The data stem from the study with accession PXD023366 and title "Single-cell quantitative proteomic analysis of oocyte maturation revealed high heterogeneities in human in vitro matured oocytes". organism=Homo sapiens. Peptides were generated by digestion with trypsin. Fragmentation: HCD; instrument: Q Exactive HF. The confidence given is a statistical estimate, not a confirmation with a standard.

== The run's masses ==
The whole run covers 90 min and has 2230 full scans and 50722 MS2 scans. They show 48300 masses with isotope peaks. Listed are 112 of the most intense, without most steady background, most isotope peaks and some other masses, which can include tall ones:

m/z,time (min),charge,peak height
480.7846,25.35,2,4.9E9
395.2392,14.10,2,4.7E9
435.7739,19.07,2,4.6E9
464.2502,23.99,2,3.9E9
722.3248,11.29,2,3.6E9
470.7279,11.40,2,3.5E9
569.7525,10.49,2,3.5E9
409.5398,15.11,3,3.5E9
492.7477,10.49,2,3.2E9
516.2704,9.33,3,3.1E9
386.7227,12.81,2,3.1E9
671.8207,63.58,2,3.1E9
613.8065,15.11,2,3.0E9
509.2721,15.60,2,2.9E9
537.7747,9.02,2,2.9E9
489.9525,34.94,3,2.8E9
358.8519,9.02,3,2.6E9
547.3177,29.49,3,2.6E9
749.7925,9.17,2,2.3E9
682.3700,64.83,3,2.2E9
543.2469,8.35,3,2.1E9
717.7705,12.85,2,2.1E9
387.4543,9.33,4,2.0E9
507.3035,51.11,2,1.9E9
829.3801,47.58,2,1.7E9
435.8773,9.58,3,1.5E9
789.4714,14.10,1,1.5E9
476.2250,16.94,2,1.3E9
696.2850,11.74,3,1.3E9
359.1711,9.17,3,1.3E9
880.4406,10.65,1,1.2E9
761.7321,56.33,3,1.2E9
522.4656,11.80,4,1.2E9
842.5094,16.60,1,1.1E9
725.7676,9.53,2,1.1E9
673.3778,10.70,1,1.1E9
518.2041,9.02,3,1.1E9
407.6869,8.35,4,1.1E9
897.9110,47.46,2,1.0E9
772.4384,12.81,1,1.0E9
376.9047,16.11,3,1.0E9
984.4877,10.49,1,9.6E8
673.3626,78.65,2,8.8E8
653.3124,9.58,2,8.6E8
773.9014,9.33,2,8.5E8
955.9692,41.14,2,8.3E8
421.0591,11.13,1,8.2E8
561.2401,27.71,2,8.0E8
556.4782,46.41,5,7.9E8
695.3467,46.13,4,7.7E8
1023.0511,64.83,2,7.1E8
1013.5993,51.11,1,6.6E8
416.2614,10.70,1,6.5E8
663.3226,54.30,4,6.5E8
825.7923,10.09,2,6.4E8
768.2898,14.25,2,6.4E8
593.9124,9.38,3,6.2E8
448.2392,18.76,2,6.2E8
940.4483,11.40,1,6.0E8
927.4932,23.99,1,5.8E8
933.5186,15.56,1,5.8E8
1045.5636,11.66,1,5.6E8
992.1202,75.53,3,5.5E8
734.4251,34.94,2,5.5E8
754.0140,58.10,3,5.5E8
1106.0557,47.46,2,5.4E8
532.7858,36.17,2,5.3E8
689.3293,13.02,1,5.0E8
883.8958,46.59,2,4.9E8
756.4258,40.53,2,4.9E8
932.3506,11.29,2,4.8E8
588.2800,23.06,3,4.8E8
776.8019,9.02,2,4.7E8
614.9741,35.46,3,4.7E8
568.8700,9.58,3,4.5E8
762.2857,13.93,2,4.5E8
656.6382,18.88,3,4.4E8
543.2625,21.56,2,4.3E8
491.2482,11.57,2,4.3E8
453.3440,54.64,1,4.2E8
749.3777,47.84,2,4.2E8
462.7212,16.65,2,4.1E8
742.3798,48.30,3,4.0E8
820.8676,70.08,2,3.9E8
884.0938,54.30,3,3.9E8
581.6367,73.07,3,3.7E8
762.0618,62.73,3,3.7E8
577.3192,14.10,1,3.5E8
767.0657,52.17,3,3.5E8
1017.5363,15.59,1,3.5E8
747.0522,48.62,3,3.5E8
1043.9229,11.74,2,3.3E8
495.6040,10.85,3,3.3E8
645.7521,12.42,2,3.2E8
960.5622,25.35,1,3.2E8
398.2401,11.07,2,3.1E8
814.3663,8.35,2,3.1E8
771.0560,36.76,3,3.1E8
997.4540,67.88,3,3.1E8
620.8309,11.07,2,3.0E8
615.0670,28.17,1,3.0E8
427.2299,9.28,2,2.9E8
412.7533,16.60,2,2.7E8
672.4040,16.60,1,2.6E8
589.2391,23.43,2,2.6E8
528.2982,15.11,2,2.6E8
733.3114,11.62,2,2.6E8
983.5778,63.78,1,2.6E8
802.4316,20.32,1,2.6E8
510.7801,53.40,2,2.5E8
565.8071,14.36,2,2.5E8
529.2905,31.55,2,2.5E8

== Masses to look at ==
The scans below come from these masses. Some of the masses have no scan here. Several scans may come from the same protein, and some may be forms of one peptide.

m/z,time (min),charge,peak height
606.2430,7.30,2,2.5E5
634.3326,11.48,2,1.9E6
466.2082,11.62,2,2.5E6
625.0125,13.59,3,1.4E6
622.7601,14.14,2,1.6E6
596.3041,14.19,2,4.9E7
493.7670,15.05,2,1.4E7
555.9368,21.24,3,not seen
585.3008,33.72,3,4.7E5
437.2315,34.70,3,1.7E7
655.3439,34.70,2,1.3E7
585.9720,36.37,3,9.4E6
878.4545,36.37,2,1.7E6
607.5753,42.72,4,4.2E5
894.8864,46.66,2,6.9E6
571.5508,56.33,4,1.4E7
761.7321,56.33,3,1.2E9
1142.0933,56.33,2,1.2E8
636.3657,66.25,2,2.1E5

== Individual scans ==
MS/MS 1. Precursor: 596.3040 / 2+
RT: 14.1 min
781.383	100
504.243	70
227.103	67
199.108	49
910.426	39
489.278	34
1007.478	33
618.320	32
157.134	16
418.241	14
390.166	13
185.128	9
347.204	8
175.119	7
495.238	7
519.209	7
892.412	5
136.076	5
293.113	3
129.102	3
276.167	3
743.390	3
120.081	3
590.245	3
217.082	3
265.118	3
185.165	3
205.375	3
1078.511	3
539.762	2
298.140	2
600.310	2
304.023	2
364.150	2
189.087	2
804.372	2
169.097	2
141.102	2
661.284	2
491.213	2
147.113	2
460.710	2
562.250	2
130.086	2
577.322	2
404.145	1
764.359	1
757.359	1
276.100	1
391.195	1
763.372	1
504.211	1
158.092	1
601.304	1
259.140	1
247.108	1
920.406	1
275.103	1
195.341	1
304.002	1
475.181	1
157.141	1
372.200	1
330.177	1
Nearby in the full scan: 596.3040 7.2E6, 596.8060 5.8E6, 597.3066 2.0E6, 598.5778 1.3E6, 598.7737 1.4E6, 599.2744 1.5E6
Putative peptide: LAPEYEAAATR (prob. 0.99)
Ions assigned: y7 781.383 | y9++ 504.243 | int(PE) 227.103 | int(PE-CO) 199.108 | y8 910.426 | y5 489.278 | y9 1007.478 | y6 618.320 | a2 157.134 | y4 418.241 | int(PEY) 390.166 | b2 185.128 | y3 347.204 | y1 175.119 | y9-H2O++ 495.238 | int(PEYE) 519.209 | y8-H2O 892.412 | immonium Y 136.076 | int(EY) 293.113 | y2 276.167 | int(PEYEA) 590.245 | int(EY-CO) 265.118 | y10 1078.511 | y10++ 539.762 | int(APE) 298.140 | y6-H2O 600.310 | int(YEA) 364.150 | int(AP) 169.097 | int(AP-CO) 141.102 | int(PEYEAA) 661.284 | y7-NH3 764.359 | y7++ 391.195 | y7-H2O 763.372 | y1-NH3 158.092 | y2-NH3 259.140 | int(EY-H2O) 275.103 | y3-NH3 330.177

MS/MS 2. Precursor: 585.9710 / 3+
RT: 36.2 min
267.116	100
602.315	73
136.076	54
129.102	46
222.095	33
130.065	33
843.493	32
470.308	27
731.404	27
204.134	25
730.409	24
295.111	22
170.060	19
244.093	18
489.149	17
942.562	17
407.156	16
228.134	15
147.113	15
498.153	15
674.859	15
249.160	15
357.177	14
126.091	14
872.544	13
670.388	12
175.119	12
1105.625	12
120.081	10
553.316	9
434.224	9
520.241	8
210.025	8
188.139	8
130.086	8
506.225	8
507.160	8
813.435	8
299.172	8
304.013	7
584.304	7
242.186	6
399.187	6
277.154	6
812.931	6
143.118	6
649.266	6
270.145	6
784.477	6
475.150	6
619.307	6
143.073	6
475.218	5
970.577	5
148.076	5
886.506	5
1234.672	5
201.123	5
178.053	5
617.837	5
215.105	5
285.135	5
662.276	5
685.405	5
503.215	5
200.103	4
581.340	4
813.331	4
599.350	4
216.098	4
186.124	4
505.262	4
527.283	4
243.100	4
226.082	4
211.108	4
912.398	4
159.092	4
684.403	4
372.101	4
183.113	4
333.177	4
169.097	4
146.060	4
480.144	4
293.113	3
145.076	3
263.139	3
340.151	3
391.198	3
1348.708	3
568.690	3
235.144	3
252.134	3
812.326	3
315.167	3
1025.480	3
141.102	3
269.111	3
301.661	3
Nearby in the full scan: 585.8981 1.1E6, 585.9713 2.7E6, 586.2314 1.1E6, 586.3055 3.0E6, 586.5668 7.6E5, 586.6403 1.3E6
Putative peptide: MYLNEYVLKPATEGK (prob. 0.99)
Ions assigned: a2 267.116 | y6 602.315 | immonium Y 136.076 | y1-H2O 129.102 | y8 843.493 | y13++ 731.404 | y2 204.134 | y7 730.409 | b2 295.111 | int(NE) 244.093 | y9 942.562 | int(NEY) 407.156 | int(LN) 228.134 | y1 147.113 | y12++ 674.859 | int(YL-CO) 249.160 | int(LNE) 357.177 | y10 1105.625 | y10++ 553.316 | y4 434.224 | int(YLNE) 520.241 | y1-NH3 130.086 | int(NEYV) 506.225 | y14++ isotope 813.435 | y6-H2O 584.304 | int(LK) 242.186 | int(PATE) 399.187 | int(YL) 277.154 | y14++ 812.931 | int(PAT) 270.145 | y11 1234.672 | y11++ 617.837 | int(NE-CO) 216.098 | y2-H2O 186.124 | y5 505.262 | int(NE-H2O) 226.082 | y3 333.177 | int(PA) 169.097 | int(EY) 293.113 | int(YV) 263.139 | int(YLN) 391.198 | y12 1348.708 | int(YV-CO) 235.144 | int(PAT-H2O) 252.134 | y3-H2O 315.167 | int(PA-CO) 141.102 | y6++ 301.661

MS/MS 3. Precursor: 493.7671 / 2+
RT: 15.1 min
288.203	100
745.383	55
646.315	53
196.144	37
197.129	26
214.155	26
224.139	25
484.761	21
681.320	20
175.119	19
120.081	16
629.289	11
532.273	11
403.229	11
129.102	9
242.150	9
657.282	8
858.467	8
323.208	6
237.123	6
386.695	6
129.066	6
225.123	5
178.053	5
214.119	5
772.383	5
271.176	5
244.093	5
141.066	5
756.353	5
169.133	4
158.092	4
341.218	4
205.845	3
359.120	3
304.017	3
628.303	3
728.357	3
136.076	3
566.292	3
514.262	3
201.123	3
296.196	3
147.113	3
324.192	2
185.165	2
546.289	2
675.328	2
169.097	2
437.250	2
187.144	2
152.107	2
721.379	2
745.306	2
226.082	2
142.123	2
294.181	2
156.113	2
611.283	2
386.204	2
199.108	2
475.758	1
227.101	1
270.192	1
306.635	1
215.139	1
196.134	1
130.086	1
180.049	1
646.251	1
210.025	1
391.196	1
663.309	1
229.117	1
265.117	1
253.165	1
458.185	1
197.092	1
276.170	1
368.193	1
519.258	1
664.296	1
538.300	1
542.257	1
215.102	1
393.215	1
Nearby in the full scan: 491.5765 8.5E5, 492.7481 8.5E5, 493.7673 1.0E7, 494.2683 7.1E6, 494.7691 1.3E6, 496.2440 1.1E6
Putative peptide: QLVNEDLR (prob. 0.99)
Ions assigned: y2 288.203 | y6 745.383 | y5 646.315 | a2 214.155 | b2-H2O 224.139 | p-H2O++ 484.761 | b6-H2O 681.320 | y1 175.119 | y5-NH3 629.289 | y4 532.273 | y3 403.229 | b2 242.150 | y7 858.467 | b3-H2O 323.208 | b2-NH3 225.123 | int(VN) 214.119 | y2-NH3 271.176 | int(NE) 244.093 | y1-NH3 158.092 | b3 341.218 | int(NED) 359.120 | y5-H2O 628.303 | y6-NH3 728.357 | b5-H2O 566.292 | y4-H2O 514.262 | int(DL-CO) 201.123 | b3-NH3 324.192 | b4-H2O 437.250 | int(NE-H2O) 226.082 | y3-NH3 386.204 | y2-H2O 270.192 | int(DL) 229.117 | int(VNED) 458.185

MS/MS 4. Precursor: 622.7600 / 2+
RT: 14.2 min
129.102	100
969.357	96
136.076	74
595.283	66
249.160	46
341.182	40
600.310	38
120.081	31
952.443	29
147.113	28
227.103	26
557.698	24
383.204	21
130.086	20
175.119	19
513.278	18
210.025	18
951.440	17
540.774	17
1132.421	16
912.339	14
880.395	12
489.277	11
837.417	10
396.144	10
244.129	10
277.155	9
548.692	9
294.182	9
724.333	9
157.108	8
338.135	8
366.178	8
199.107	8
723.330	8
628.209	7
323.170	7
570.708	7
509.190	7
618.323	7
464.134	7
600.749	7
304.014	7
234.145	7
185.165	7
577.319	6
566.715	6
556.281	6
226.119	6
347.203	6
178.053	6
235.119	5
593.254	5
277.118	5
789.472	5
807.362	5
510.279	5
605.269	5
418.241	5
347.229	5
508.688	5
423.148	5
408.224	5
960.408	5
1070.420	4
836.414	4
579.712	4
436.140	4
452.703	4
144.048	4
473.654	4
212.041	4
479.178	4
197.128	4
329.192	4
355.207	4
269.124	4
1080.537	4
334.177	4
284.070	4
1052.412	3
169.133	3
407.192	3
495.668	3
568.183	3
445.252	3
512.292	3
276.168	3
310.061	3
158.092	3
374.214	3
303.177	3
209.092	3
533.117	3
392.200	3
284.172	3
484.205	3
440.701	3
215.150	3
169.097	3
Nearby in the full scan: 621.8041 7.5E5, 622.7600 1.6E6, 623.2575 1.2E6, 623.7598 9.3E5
Against scan 1, this peptide measures about 52.91 Da heavier. Recurring here: scan 1's y1, y2, y3, y4, y5 and y6.
Putative peptide: LAPEYEAAATR with an iron(III) ion in place of three protons (+52.911 Da); the site is not settled (prob. 0.90)
Ions assigned: b9 969.357 | immonium Y 136.076 | y6-H2O 600.310 | y10-NH3++ 557.698 | y1 175.119 | y5 489.277 | int(AAT) 244.129 | y1-H2O 157.108 | y6 618.323 | b4 464.134 | int(AAT-H2O) 226.119 | y3 347.203 | y4 418.241 | b10 1070.420 | a4 436.140 | y8-NH3++ 473.654 | y3-H2O 329.192 | y2 276.168 | y1-NH3 158.092

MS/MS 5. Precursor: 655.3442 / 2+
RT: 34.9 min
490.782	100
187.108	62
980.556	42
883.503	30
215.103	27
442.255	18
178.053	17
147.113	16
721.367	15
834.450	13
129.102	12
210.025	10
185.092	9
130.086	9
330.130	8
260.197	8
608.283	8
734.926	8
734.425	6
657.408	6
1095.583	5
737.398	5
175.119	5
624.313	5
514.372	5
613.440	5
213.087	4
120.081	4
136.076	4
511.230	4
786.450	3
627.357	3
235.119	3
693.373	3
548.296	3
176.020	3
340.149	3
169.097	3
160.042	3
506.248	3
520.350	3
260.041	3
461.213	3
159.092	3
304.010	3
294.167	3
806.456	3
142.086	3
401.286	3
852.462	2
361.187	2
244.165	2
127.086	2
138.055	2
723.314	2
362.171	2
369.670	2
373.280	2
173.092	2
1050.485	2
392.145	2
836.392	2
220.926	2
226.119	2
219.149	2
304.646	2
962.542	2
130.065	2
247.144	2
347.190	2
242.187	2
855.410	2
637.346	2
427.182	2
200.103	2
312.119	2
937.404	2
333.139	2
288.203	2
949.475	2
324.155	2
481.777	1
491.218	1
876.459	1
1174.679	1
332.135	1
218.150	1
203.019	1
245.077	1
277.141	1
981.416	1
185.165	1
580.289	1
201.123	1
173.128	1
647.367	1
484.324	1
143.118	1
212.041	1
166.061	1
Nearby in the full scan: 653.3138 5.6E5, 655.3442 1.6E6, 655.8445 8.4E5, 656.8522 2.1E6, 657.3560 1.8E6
Putative peptide: DVDPPEHFILK (prob. 0.99)
Ions assigned: y8++ 490.782 | a2 187.108 | y8 980.556 | y7 883.503 | b2 215.103 | y7++ 442.255 | y1 147.113 | int(PPEHFI) 721.367 | y1-H2O 129.102 | int(DP-CO) 185.092 | y1-NH3 130.086 | b3 330.130 | y2 260.197 | int(PPEHF) 608.283 | y5 657.408 | y9 1095.583 | int(PEHFIL) 737.398 | int(PEHFI) 624.313 | int(DP) 213.087 | immonium F 120.081 | int(PEHF) 511.230 | y6 786.450 | y9++ 548.296 | y4 520.350 | int(PPEH) 461.213 | y3 373.280 | b9 1050.485 | y8-H2O 962.542 | y2-H2O 242.187 | b4 427.182 | b3-H2O 312.119 | b8 937.404 | int(PPE) 324.155 | y8-H2O++ 481.777

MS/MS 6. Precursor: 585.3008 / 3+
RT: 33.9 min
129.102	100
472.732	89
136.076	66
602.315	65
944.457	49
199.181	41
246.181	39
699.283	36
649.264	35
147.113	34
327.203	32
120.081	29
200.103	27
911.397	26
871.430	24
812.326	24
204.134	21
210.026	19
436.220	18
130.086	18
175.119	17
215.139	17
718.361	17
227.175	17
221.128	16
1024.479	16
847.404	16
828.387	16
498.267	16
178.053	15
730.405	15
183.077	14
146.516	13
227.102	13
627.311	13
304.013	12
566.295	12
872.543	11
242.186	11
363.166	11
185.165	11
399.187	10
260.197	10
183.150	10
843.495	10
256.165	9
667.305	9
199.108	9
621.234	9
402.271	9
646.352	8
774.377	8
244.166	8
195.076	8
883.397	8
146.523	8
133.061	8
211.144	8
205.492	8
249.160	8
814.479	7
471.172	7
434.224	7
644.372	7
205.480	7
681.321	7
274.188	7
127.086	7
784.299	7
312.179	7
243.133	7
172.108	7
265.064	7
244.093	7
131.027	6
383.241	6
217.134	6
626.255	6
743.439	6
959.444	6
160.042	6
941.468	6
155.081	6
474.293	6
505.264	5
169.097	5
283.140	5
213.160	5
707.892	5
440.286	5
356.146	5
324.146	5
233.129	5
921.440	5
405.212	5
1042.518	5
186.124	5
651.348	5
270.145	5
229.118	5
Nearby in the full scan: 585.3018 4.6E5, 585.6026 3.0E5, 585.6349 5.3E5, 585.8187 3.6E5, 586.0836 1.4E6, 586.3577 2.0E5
Compared with scan 2, the neutral mass is about 2.01 Da lighter. The peaks in common include scan 2's y1, y2, y4, y5, y6, y7 and y8.
Putative peptide: M[Oxidation]YLNE[Dehydrated]YVLKPATEGK (prob. 0.85)
Ions assigned: y1-H2O 129.102 | immonium Y 136.076 | y6 602.315 | b5 649.264 | y1 147.113 | b7 911.397 | b6 812.326 | y2 204.134 | y1-NH3 130.086 | b8 1024.479 | y7 730.405 | int(PATE) 399.187 | y8 843.495 | a7 883.397 | y4 434.224 | y5 505.264 | y2-H2O 186.124 | int(PAT) 270.145

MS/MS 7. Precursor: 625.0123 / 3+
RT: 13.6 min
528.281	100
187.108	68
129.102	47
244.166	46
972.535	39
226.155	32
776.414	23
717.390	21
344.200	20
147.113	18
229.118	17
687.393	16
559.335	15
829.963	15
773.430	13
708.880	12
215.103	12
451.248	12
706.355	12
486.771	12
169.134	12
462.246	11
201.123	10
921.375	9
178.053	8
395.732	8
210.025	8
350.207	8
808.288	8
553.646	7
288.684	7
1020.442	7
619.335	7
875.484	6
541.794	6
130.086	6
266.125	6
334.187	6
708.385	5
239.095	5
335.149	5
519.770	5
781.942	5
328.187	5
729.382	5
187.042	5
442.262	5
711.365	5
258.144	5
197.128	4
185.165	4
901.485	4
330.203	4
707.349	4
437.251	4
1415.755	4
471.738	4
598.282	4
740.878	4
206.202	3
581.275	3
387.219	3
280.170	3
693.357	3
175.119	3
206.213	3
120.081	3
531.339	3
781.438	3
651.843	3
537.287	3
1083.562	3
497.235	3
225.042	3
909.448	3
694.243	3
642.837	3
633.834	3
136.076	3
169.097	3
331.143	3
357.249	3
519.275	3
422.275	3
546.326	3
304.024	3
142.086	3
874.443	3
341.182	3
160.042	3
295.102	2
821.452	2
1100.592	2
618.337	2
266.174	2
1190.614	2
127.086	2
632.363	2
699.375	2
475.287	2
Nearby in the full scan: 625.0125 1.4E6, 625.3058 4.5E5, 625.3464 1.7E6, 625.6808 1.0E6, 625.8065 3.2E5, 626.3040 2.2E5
Putative peptide: DVPKPVHQPVGSSSTLPK (prob. 0.99)
Ions assigned: a2 187.108 | y1-H2O 129.102 | y2 244.166 | y10 972.535 | y2-H2O 226.155 | y8 776.414 | y14++ 717.390 | y1 147.113 | int(PKPVHQ) 687.393 | int(PKPVH) 559.335 | y16++ 829.963 | b7 773.430 | y14-NH3++ 708.880 | b2 215.103 | b8++ 451.248 | y10++ 486.771 | int(PVHQ) 462.246 | y16+++ 553.646 | y12++ 619.335 | y9 875.484 | y11-H2O++ 541.794 | y1-NH3 130.086 | int(PVH) 334.187 | y14-H2O++ 708.385 | y15++ isotope 781.942 | b8 901.485 | b7++ 387.219 | y15++ 781.438 | y11-NH3 1083.562 | y3 357.249 | int(VPKP) 422.275 | int(PVGS) 341.182 | y16-NH3++ 821.452 | y11 1100.592 | y6 632.363

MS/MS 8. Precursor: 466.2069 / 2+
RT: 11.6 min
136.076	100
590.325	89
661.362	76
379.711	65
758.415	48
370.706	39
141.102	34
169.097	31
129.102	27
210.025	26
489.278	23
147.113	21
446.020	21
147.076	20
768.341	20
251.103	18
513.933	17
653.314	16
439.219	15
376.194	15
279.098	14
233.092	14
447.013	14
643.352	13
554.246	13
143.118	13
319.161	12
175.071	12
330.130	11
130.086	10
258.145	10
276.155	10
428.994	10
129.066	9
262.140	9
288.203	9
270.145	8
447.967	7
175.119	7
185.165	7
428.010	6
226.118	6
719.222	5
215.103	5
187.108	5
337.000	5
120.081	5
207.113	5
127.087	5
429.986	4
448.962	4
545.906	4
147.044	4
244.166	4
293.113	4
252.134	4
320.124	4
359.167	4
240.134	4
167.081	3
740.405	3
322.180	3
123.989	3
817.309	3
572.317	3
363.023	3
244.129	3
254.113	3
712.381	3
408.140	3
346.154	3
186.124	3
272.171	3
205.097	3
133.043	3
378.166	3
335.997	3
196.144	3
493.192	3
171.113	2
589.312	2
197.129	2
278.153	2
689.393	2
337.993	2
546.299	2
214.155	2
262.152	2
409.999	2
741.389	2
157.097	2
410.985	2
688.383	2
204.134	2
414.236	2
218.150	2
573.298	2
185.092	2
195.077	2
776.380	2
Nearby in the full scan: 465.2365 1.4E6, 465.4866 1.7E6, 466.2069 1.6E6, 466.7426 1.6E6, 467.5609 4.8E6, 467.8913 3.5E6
Putative peptide: YDVDYEK (prob. 0.95)
Ions assigned: immonium Y 136.076 | y1-H2O 129.102 | y1 147.113 | y6 768.341 | a2 251.103 | y5 653.314 | y3 439.219 | b2 279.098 | y4 554.246 | int(DVD) 330.130 | y1-NH3 130.086 | y2-H2O 258.145 | y2 276.155 | int(DYE) 408.140 | b3 378.166 | b4 493.192

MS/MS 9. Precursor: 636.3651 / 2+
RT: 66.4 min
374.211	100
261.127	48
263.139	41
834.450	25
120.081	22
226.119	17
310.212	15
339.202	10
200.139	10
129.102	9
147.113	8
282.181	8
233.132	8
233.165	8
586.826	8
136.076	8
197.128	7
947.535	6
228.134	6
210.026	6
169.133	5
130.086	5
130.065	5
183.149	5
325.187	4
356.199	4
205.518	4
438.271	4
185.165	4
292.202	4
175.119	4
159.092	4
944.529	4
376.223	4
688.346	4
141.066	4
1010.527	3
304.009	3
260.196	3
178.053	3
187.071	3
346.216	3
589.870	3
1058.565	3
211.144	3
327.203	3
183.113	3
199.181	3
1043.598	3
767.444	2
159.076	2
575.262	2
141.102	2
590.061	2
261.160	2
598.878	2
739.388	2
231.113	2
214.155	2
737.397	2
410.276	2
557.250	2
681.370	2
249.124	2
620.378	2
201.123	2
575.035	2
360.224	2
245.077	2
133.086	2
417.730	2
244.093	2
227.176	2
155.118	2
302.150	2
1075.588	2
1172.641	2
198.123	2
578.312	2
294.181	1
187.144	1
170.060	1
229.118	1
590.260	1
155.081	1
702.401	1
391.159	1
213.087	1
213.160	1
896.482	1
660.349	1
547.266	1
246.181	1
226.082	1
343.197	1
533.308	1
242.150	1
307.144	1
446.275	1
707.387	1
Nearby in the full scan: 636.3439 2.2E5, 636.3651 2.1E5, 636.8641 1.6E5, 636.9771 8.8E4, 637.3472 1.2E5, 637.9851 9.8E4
Putative peptide: VPQLPGFSWIK (prob. 0.99)
Ions assigned: y7 834.450 | immonium F 120.081 | int(PQL) 339.202 | y1-H2O 129.102 | y1 147.113 | y10++ 586.826 | b2 197.128 | y8 947.535 | a2 169.133 | y1-NH3 130.086 | b3 325.187 | b4 438.271 | immonium W 159.092 | int(PGFSWI) 688.346 | y2 260.196 | y9-NH3 1058.565 | int(PGFSW) 575.262 | y6 737.397 | a4 410.276 | y7++ 417.730 | int(PGF) 302.150 | y9 1075.588 | y10 1172.641 | y10-NH3++ 578.312 | y4 533.308 | y3 446.275

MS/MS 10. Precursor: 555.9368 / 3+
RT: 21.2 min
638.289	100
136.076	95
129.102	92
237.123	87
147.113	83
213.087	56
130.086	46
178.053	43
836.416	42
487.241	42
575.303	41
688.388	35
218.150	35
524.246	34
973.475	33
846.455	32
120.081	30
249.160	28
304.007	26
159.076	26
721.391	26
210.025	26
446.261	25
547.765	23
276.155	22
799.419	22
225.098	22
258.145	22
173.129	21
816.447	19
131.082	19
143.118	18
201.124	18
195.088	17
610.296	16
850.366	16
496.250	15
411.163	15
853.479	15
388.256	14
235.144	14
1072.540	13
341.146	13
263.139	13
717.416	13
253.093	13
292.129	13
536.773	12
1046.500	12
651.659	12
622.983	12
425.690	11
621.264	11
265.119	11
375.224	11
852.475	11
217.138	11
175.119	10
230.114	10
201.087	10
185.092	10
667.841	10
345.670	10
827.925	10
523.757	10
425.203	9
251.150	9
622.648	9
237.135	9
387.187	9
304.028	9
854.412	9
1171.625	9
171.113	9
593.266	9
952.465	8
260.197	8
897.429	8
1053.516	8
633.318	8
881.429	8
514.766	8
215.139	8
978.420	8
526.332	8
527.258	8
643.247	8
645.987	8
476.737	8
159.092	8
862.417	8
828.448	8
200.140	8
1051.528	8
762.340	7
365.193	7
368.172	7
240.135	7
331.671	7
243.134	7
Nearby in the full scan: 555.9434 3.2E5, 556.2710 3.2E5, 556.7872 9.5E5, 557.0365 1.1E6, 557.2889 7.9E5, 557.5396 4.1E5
Putative peptide: SGEHLNPDQLEAVEK (prob. 0.90)
Ions assigned: b6 638.289 | y1-H2O 129.102 | y1 147.113 | y1-NH3 130.086 | y5 575.303 | y6 688.388 | b5 524.246 | y4 446.261 | y2 276.155 | y7-NH3 799.419 | y2-H2O 258.145 | y7 816.447 | a6 610.296 | b8 850.366 | a5 496.250 | b4 411.163 | int(PDQ) 341.146 | b8++ 425.690 | b6-NH3 621.264 | y3 375.224 | y9++ 514.766 | b9 978.420 | int(HLN) 365.193 | b7++ 368.172

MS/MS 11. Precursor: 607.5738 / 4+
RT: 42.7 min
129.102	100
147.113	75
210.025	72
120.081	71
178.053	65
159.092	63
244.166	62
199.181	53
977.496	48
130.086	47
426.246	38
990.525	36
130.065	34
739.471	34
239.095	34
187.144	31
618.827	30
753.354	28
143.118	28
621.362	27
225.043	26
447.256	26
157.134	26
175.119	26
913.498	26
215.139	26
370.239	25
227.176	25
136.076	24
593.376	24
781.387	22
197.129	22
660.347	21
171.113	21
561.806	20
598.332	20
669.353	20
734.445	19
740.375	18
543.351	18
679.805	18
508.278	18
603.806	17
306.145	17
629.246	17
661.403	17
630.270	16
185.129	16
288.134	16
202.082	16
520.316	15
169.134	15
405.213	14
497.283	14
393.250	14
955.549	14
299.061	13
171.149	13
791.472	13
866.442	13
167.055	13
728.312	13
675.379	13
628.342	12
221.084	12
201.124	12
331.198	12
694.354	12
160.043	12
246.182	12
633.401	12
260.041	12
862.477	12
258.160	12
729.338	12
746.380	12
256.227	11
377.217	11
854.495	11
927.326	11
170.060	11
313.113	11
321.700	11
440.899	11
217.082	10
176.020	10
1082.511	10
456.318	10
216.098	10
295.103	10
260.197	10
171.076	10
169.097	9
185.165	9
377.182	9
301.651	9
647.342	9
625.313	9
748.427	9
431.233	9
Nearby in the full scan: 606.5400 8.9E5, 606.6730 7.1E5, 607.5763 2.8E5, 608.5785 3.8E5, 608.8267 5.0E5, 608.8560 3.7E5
Putative peptide: KIITHPNFNGNTLDNDIM[Oxidation]LIK (prob. 0.99)
Ions assigned: y1-H2O 129.102 | y1 147.113 | immonium F 120.081 | y8 977.496 | y1-NH3 130.086 | y3++ 187.144 | b11++ 618.827 | y8-CH4SO 913.498 | b5 593.376 | b12-H2O++ 660.347 | b10++ 561.806 | b12++ 669.353 | y4 520.316 | b3-H2O++ 169.134 | y5 633.401 | y7 862.477 | b4 456.318 | y2 260.197 | y6 748.427

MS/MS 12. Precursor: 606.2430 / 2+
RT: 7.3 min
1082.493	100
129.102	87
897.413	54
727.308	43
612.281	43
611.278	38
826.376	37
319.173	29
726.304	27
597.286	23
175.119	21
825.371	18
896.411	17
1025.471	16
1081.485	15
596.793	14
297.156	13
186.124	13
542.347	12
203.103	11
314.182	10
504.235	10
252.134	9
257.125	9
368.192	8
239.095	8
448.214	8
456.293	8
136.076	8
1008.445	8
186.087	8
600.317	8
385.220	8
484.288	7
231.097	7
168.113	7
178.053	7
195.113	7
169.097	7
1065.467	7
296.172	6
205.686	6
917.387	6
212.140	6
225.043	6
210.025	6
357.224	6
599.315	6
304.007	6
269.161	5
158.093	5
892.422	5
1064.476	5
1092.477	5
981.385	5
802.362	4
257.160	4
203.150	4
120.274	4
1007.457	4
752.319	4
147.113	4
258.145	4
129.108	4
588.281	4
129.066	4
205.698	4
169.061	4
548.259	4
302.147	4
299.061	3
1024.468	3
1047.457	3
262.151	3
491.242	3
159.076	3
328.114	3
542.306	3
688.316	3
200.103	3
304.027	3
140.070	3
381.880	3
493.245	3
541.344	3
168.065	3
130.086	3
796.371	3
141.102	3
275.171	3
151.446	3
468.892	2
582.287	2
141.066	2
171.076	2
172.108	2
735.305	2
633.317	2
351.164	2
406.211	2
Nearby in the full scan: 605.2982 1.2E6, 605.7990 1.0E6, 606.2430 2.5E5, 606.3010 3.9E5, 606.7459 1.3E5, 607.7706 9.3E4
Putative peptide: TEDNM[Oxidation]GGC[Carbamidomethyl]GVR (prob. 0.90)
Ions assigned: y1 175.119 | a2 203.103 | y3-NH3 314.182 | b2 231.097 | y9-CH4SO 917.387 | y1-NH3 158.093 | y9 981.385 | y8-CH4SO 802.362 | y2-NH3 257.160 | y7 752.319 | y5 548.259 | y4 491.242 | b3-H2O 328.114 | y7-CH4SO 688.316

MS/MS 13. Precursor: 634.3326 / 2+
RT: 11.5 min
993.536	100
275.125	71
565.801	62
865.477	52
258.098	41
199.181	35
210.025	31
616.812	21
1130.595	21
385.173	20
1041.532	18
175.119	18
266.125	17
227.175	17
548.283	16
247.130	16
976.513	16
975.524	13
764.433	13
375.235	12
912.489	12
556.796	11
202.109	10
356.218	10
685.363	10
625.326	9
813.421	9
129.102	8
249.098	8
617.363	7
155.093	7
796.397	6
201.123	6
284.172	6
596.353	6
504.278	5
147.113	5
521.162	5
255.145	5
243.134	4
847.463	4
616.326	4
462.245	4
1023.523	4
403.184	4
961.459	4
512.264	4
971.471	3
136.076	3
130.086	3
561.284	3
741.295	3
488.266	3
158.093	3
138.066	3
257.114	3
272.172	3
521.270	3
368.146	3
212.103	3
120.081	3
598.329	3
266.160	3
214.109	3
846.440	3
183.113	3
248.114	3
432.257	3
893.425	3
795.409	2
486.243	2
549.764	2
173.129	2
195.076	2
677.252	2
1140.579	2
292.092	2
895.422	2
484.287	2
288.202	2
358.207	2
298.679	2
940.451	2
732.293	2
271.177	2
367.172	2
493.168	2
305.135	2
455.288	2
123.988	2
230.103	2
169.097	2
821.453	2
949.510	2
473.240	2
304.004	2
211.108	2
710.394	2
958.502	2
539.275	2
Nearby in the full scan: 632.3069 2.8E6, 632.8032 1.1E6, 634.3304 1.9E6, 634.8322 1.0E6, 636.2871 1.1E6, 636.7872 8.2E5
Putative peptide: HHQTFLESIR (prob. 0.99)
Ions assigned: y8 993.536 | b2 275.125 | y9++ 565.801 | y7 865.477 | y9 1130.595 | b3-H2O 385.173 | y1 175.119 | int(HQ) 266.125 | a2 247.130 | y8-NH3 976.513 | y8-H2O 975.524 | y6 764.433 | y3 375.235 | y9-H2O++ 556.796 | p-H2O++ 625.326 | y5 617.363 | int(SI) 201.123 | y4 504.278 | int(LE) 243.134 | y7-H2O 847.463 | b3 403.184 | y8-H2O++ 488.266 | y1-NH3 158.093 | b2-H2O 257.114 | immonium F 120.081 | int(SI-H2O) 183.113 | b7 893.425 | int(SI-CO) 173.129 | y2 288.202 | y3-NH3 358.207 | y2-NH3 271.177 | int(HQT) 367.172

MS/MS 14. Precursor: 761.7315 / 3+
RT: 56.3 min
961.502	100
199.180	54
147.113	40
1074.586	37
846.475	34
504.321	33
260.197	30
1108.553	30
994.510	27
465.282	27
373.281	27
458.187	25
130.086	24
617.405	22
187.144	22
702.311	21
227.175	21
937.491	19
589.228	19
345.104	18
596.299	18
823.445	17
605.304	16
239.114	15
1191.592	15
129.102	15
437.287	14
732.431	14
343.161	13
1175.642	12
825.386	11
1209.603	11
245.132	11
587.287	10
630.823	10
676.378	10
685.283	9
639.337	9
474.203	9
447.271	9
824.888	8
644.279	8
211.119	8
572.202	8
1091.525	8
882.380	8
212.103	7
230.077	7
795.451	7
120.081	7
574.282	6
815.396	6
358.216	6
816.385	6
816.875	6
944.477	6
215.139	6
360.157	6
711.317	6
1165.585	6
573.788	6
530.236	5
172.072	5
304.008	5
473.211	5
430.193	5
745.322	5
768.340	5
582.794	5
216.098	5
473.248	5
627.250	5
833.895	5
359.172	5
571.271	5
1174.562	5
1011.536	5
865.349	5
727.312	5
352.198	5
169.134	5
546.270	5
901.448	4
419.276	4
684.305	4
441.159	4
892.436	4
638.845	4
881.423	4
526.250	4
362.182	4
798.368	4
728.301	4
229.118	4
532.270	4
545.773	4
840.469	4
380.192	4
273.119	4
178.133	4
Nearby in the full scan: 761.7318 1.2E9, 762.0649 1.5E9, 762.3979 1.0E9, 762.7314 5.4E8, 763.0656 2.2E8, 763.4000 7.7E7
Against scan 11, this peptide measures about 144.09 Da lighter. Shared peaks include scan 11's y1, y2 and y3++.
Putative peptide: IITHPNFNGNTLDNDIMLIK (prob. 0.99)
Ions assigned: y8 961.502 | a2 199.180 | y1 147.113 | y9 1074.586 | y7 846.475 | y4 504.321 | y2 260.197 | b10 1108.553 | b9 994.510 | b4 465.282 | y3 373.281 | int(LDND) 458.187 | y1-NH3 130.086 | y5 617.405 | y3++ 187.144 | b2 227.175 | b8 937.491 | int(DND) 345.104 | b11-H2O++ 596.299 | b7 823.445 | b11++ 605.304 | int(TH) 239.114 | b11-H2O 1191.592 | y1-H2O 129.102 | a4 437.287 | y6 732.431 | int(LDN) 343.161 | y10 1175.642 | b15-NH3++ 825.386 | b11 1209.603 | int(IM) 245.132 | b6 676.378 | int(NDIM) 474.203 | b4-H2O 447.271 | b15-H2O++ 824.888 | int(PNFNGN) 644.279 | int(TH-CO) 211.119 | b10-NH3 1091.525 | int(PN) 212.103 | int(DN) 230.077 | a7 795.451 | immonium F 120.081 | int(IML) 358.216 | y8-NH3 944.477 | int(IT) 215.139 | int(DIM) 360.157 | int(PNFNG) 530.236 | int(NG) 172.072 | int(PNFN) 473.211 | int(NT) 216.098 | b15++ 833.895 | int(PNF) 359.172 | int(ITH) 352.198 | b10-NH3++ 546.270 | y16-NH3++ 901.448 | b16-H2O++ 881.423 | int(LD) 229.118 | b10-H2O++ 545.773 | int(GNT) 273.119

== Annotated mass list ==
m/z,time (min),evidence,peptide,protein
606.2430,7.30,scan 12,TEDNM[Oxidation]GGC[Carbamidomethyl]GVR,HABP4
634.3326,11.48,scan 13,HHQTFLESIR,ATAD3C
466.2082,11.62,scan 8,YDVDYEK,PDIA3
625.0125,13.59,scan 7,DVPKPVHQPVGSSSTLPK,CAPRIN2
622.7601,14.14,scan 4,LAPEYEAAATR + an iron(III) ion in place of three protons (+52.911 Da) (site open),PDIA3
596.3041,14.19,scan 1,LAPEYEAAATR,PDIA3
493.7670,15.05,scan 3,QLVNEDLR,ATAD3C
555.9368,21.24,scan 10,SGEHLNPDQLEAVEK,CAPRIN2
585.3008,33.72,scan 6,M[Oxidation]YLNE[Dehydrated]YVLKPATEGK,ATAD3C
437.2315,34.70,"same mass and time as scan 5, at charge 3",DVDPPEHFILK,ARG2
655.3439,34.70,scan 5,DVDPPEHFILK,ARG2
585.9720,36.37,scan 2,MYLNEYVLKPATEGK,ATAD3C
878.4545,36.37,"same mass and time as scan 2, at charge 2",MYLNEYVLKPATEGK,ATAD3C
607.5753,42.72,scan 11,KIITHPNFNGNTLDNDIM[Oxidation]LIK,"Trypsin (P00761) of Sus scrofa, a contaminant"
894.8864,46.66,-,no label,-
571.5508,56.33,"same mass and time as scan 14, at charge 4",IITHPNFNGNTLDNDIMLIK,"Trypsin (P00761) of Sus scrofa, a contaminant"
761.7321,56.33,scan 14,IITHPNFNGNTLDNDIMLIK,"Trypsin (P00761) of Sus scrofa, a contaminant"
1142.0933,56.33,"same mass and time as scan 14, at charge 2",IITHPNFNGNTLDNDIMLIK,"Trypsin (P00761) of Sus scrofa, a contaminant"
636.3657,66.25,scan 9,VPQLPGFSWIK,ARG2

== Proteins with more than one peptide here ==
- Scans 1, 4 and 8: 2 peptides of Protein disulfide-isomerase A3 (PDIA3, P30101). These scans cover residues 63-73 and 265-271 of its 505 residues.
- Scans 2, 3, 6 and 13: 3 peptides of ATPase family AAA domain-containing protein 3C (ATAD3C, Q5T2N8). These scans cover residues 26-33, 42-51 and 312-326 of its 411 residues.
- Scans 5 and 9: 2 peptides of Arginase-2, mitochondrial (ARG2, P78540). These scans cover residues 175-185 and 200-210 of its 354 residues.
- Scans 7 and 10: 2 peptides of Caprin-2 (CAPRIN2, Q6IMN6). These scans cover residues 152-166 and 594-611 of its 1127 residues.
- Scans 11 and 14: 2 peptides of Trypsin (P00761, Sus scrofa), a common contaminant. These scans cover residues 77-97 of its 231 residues.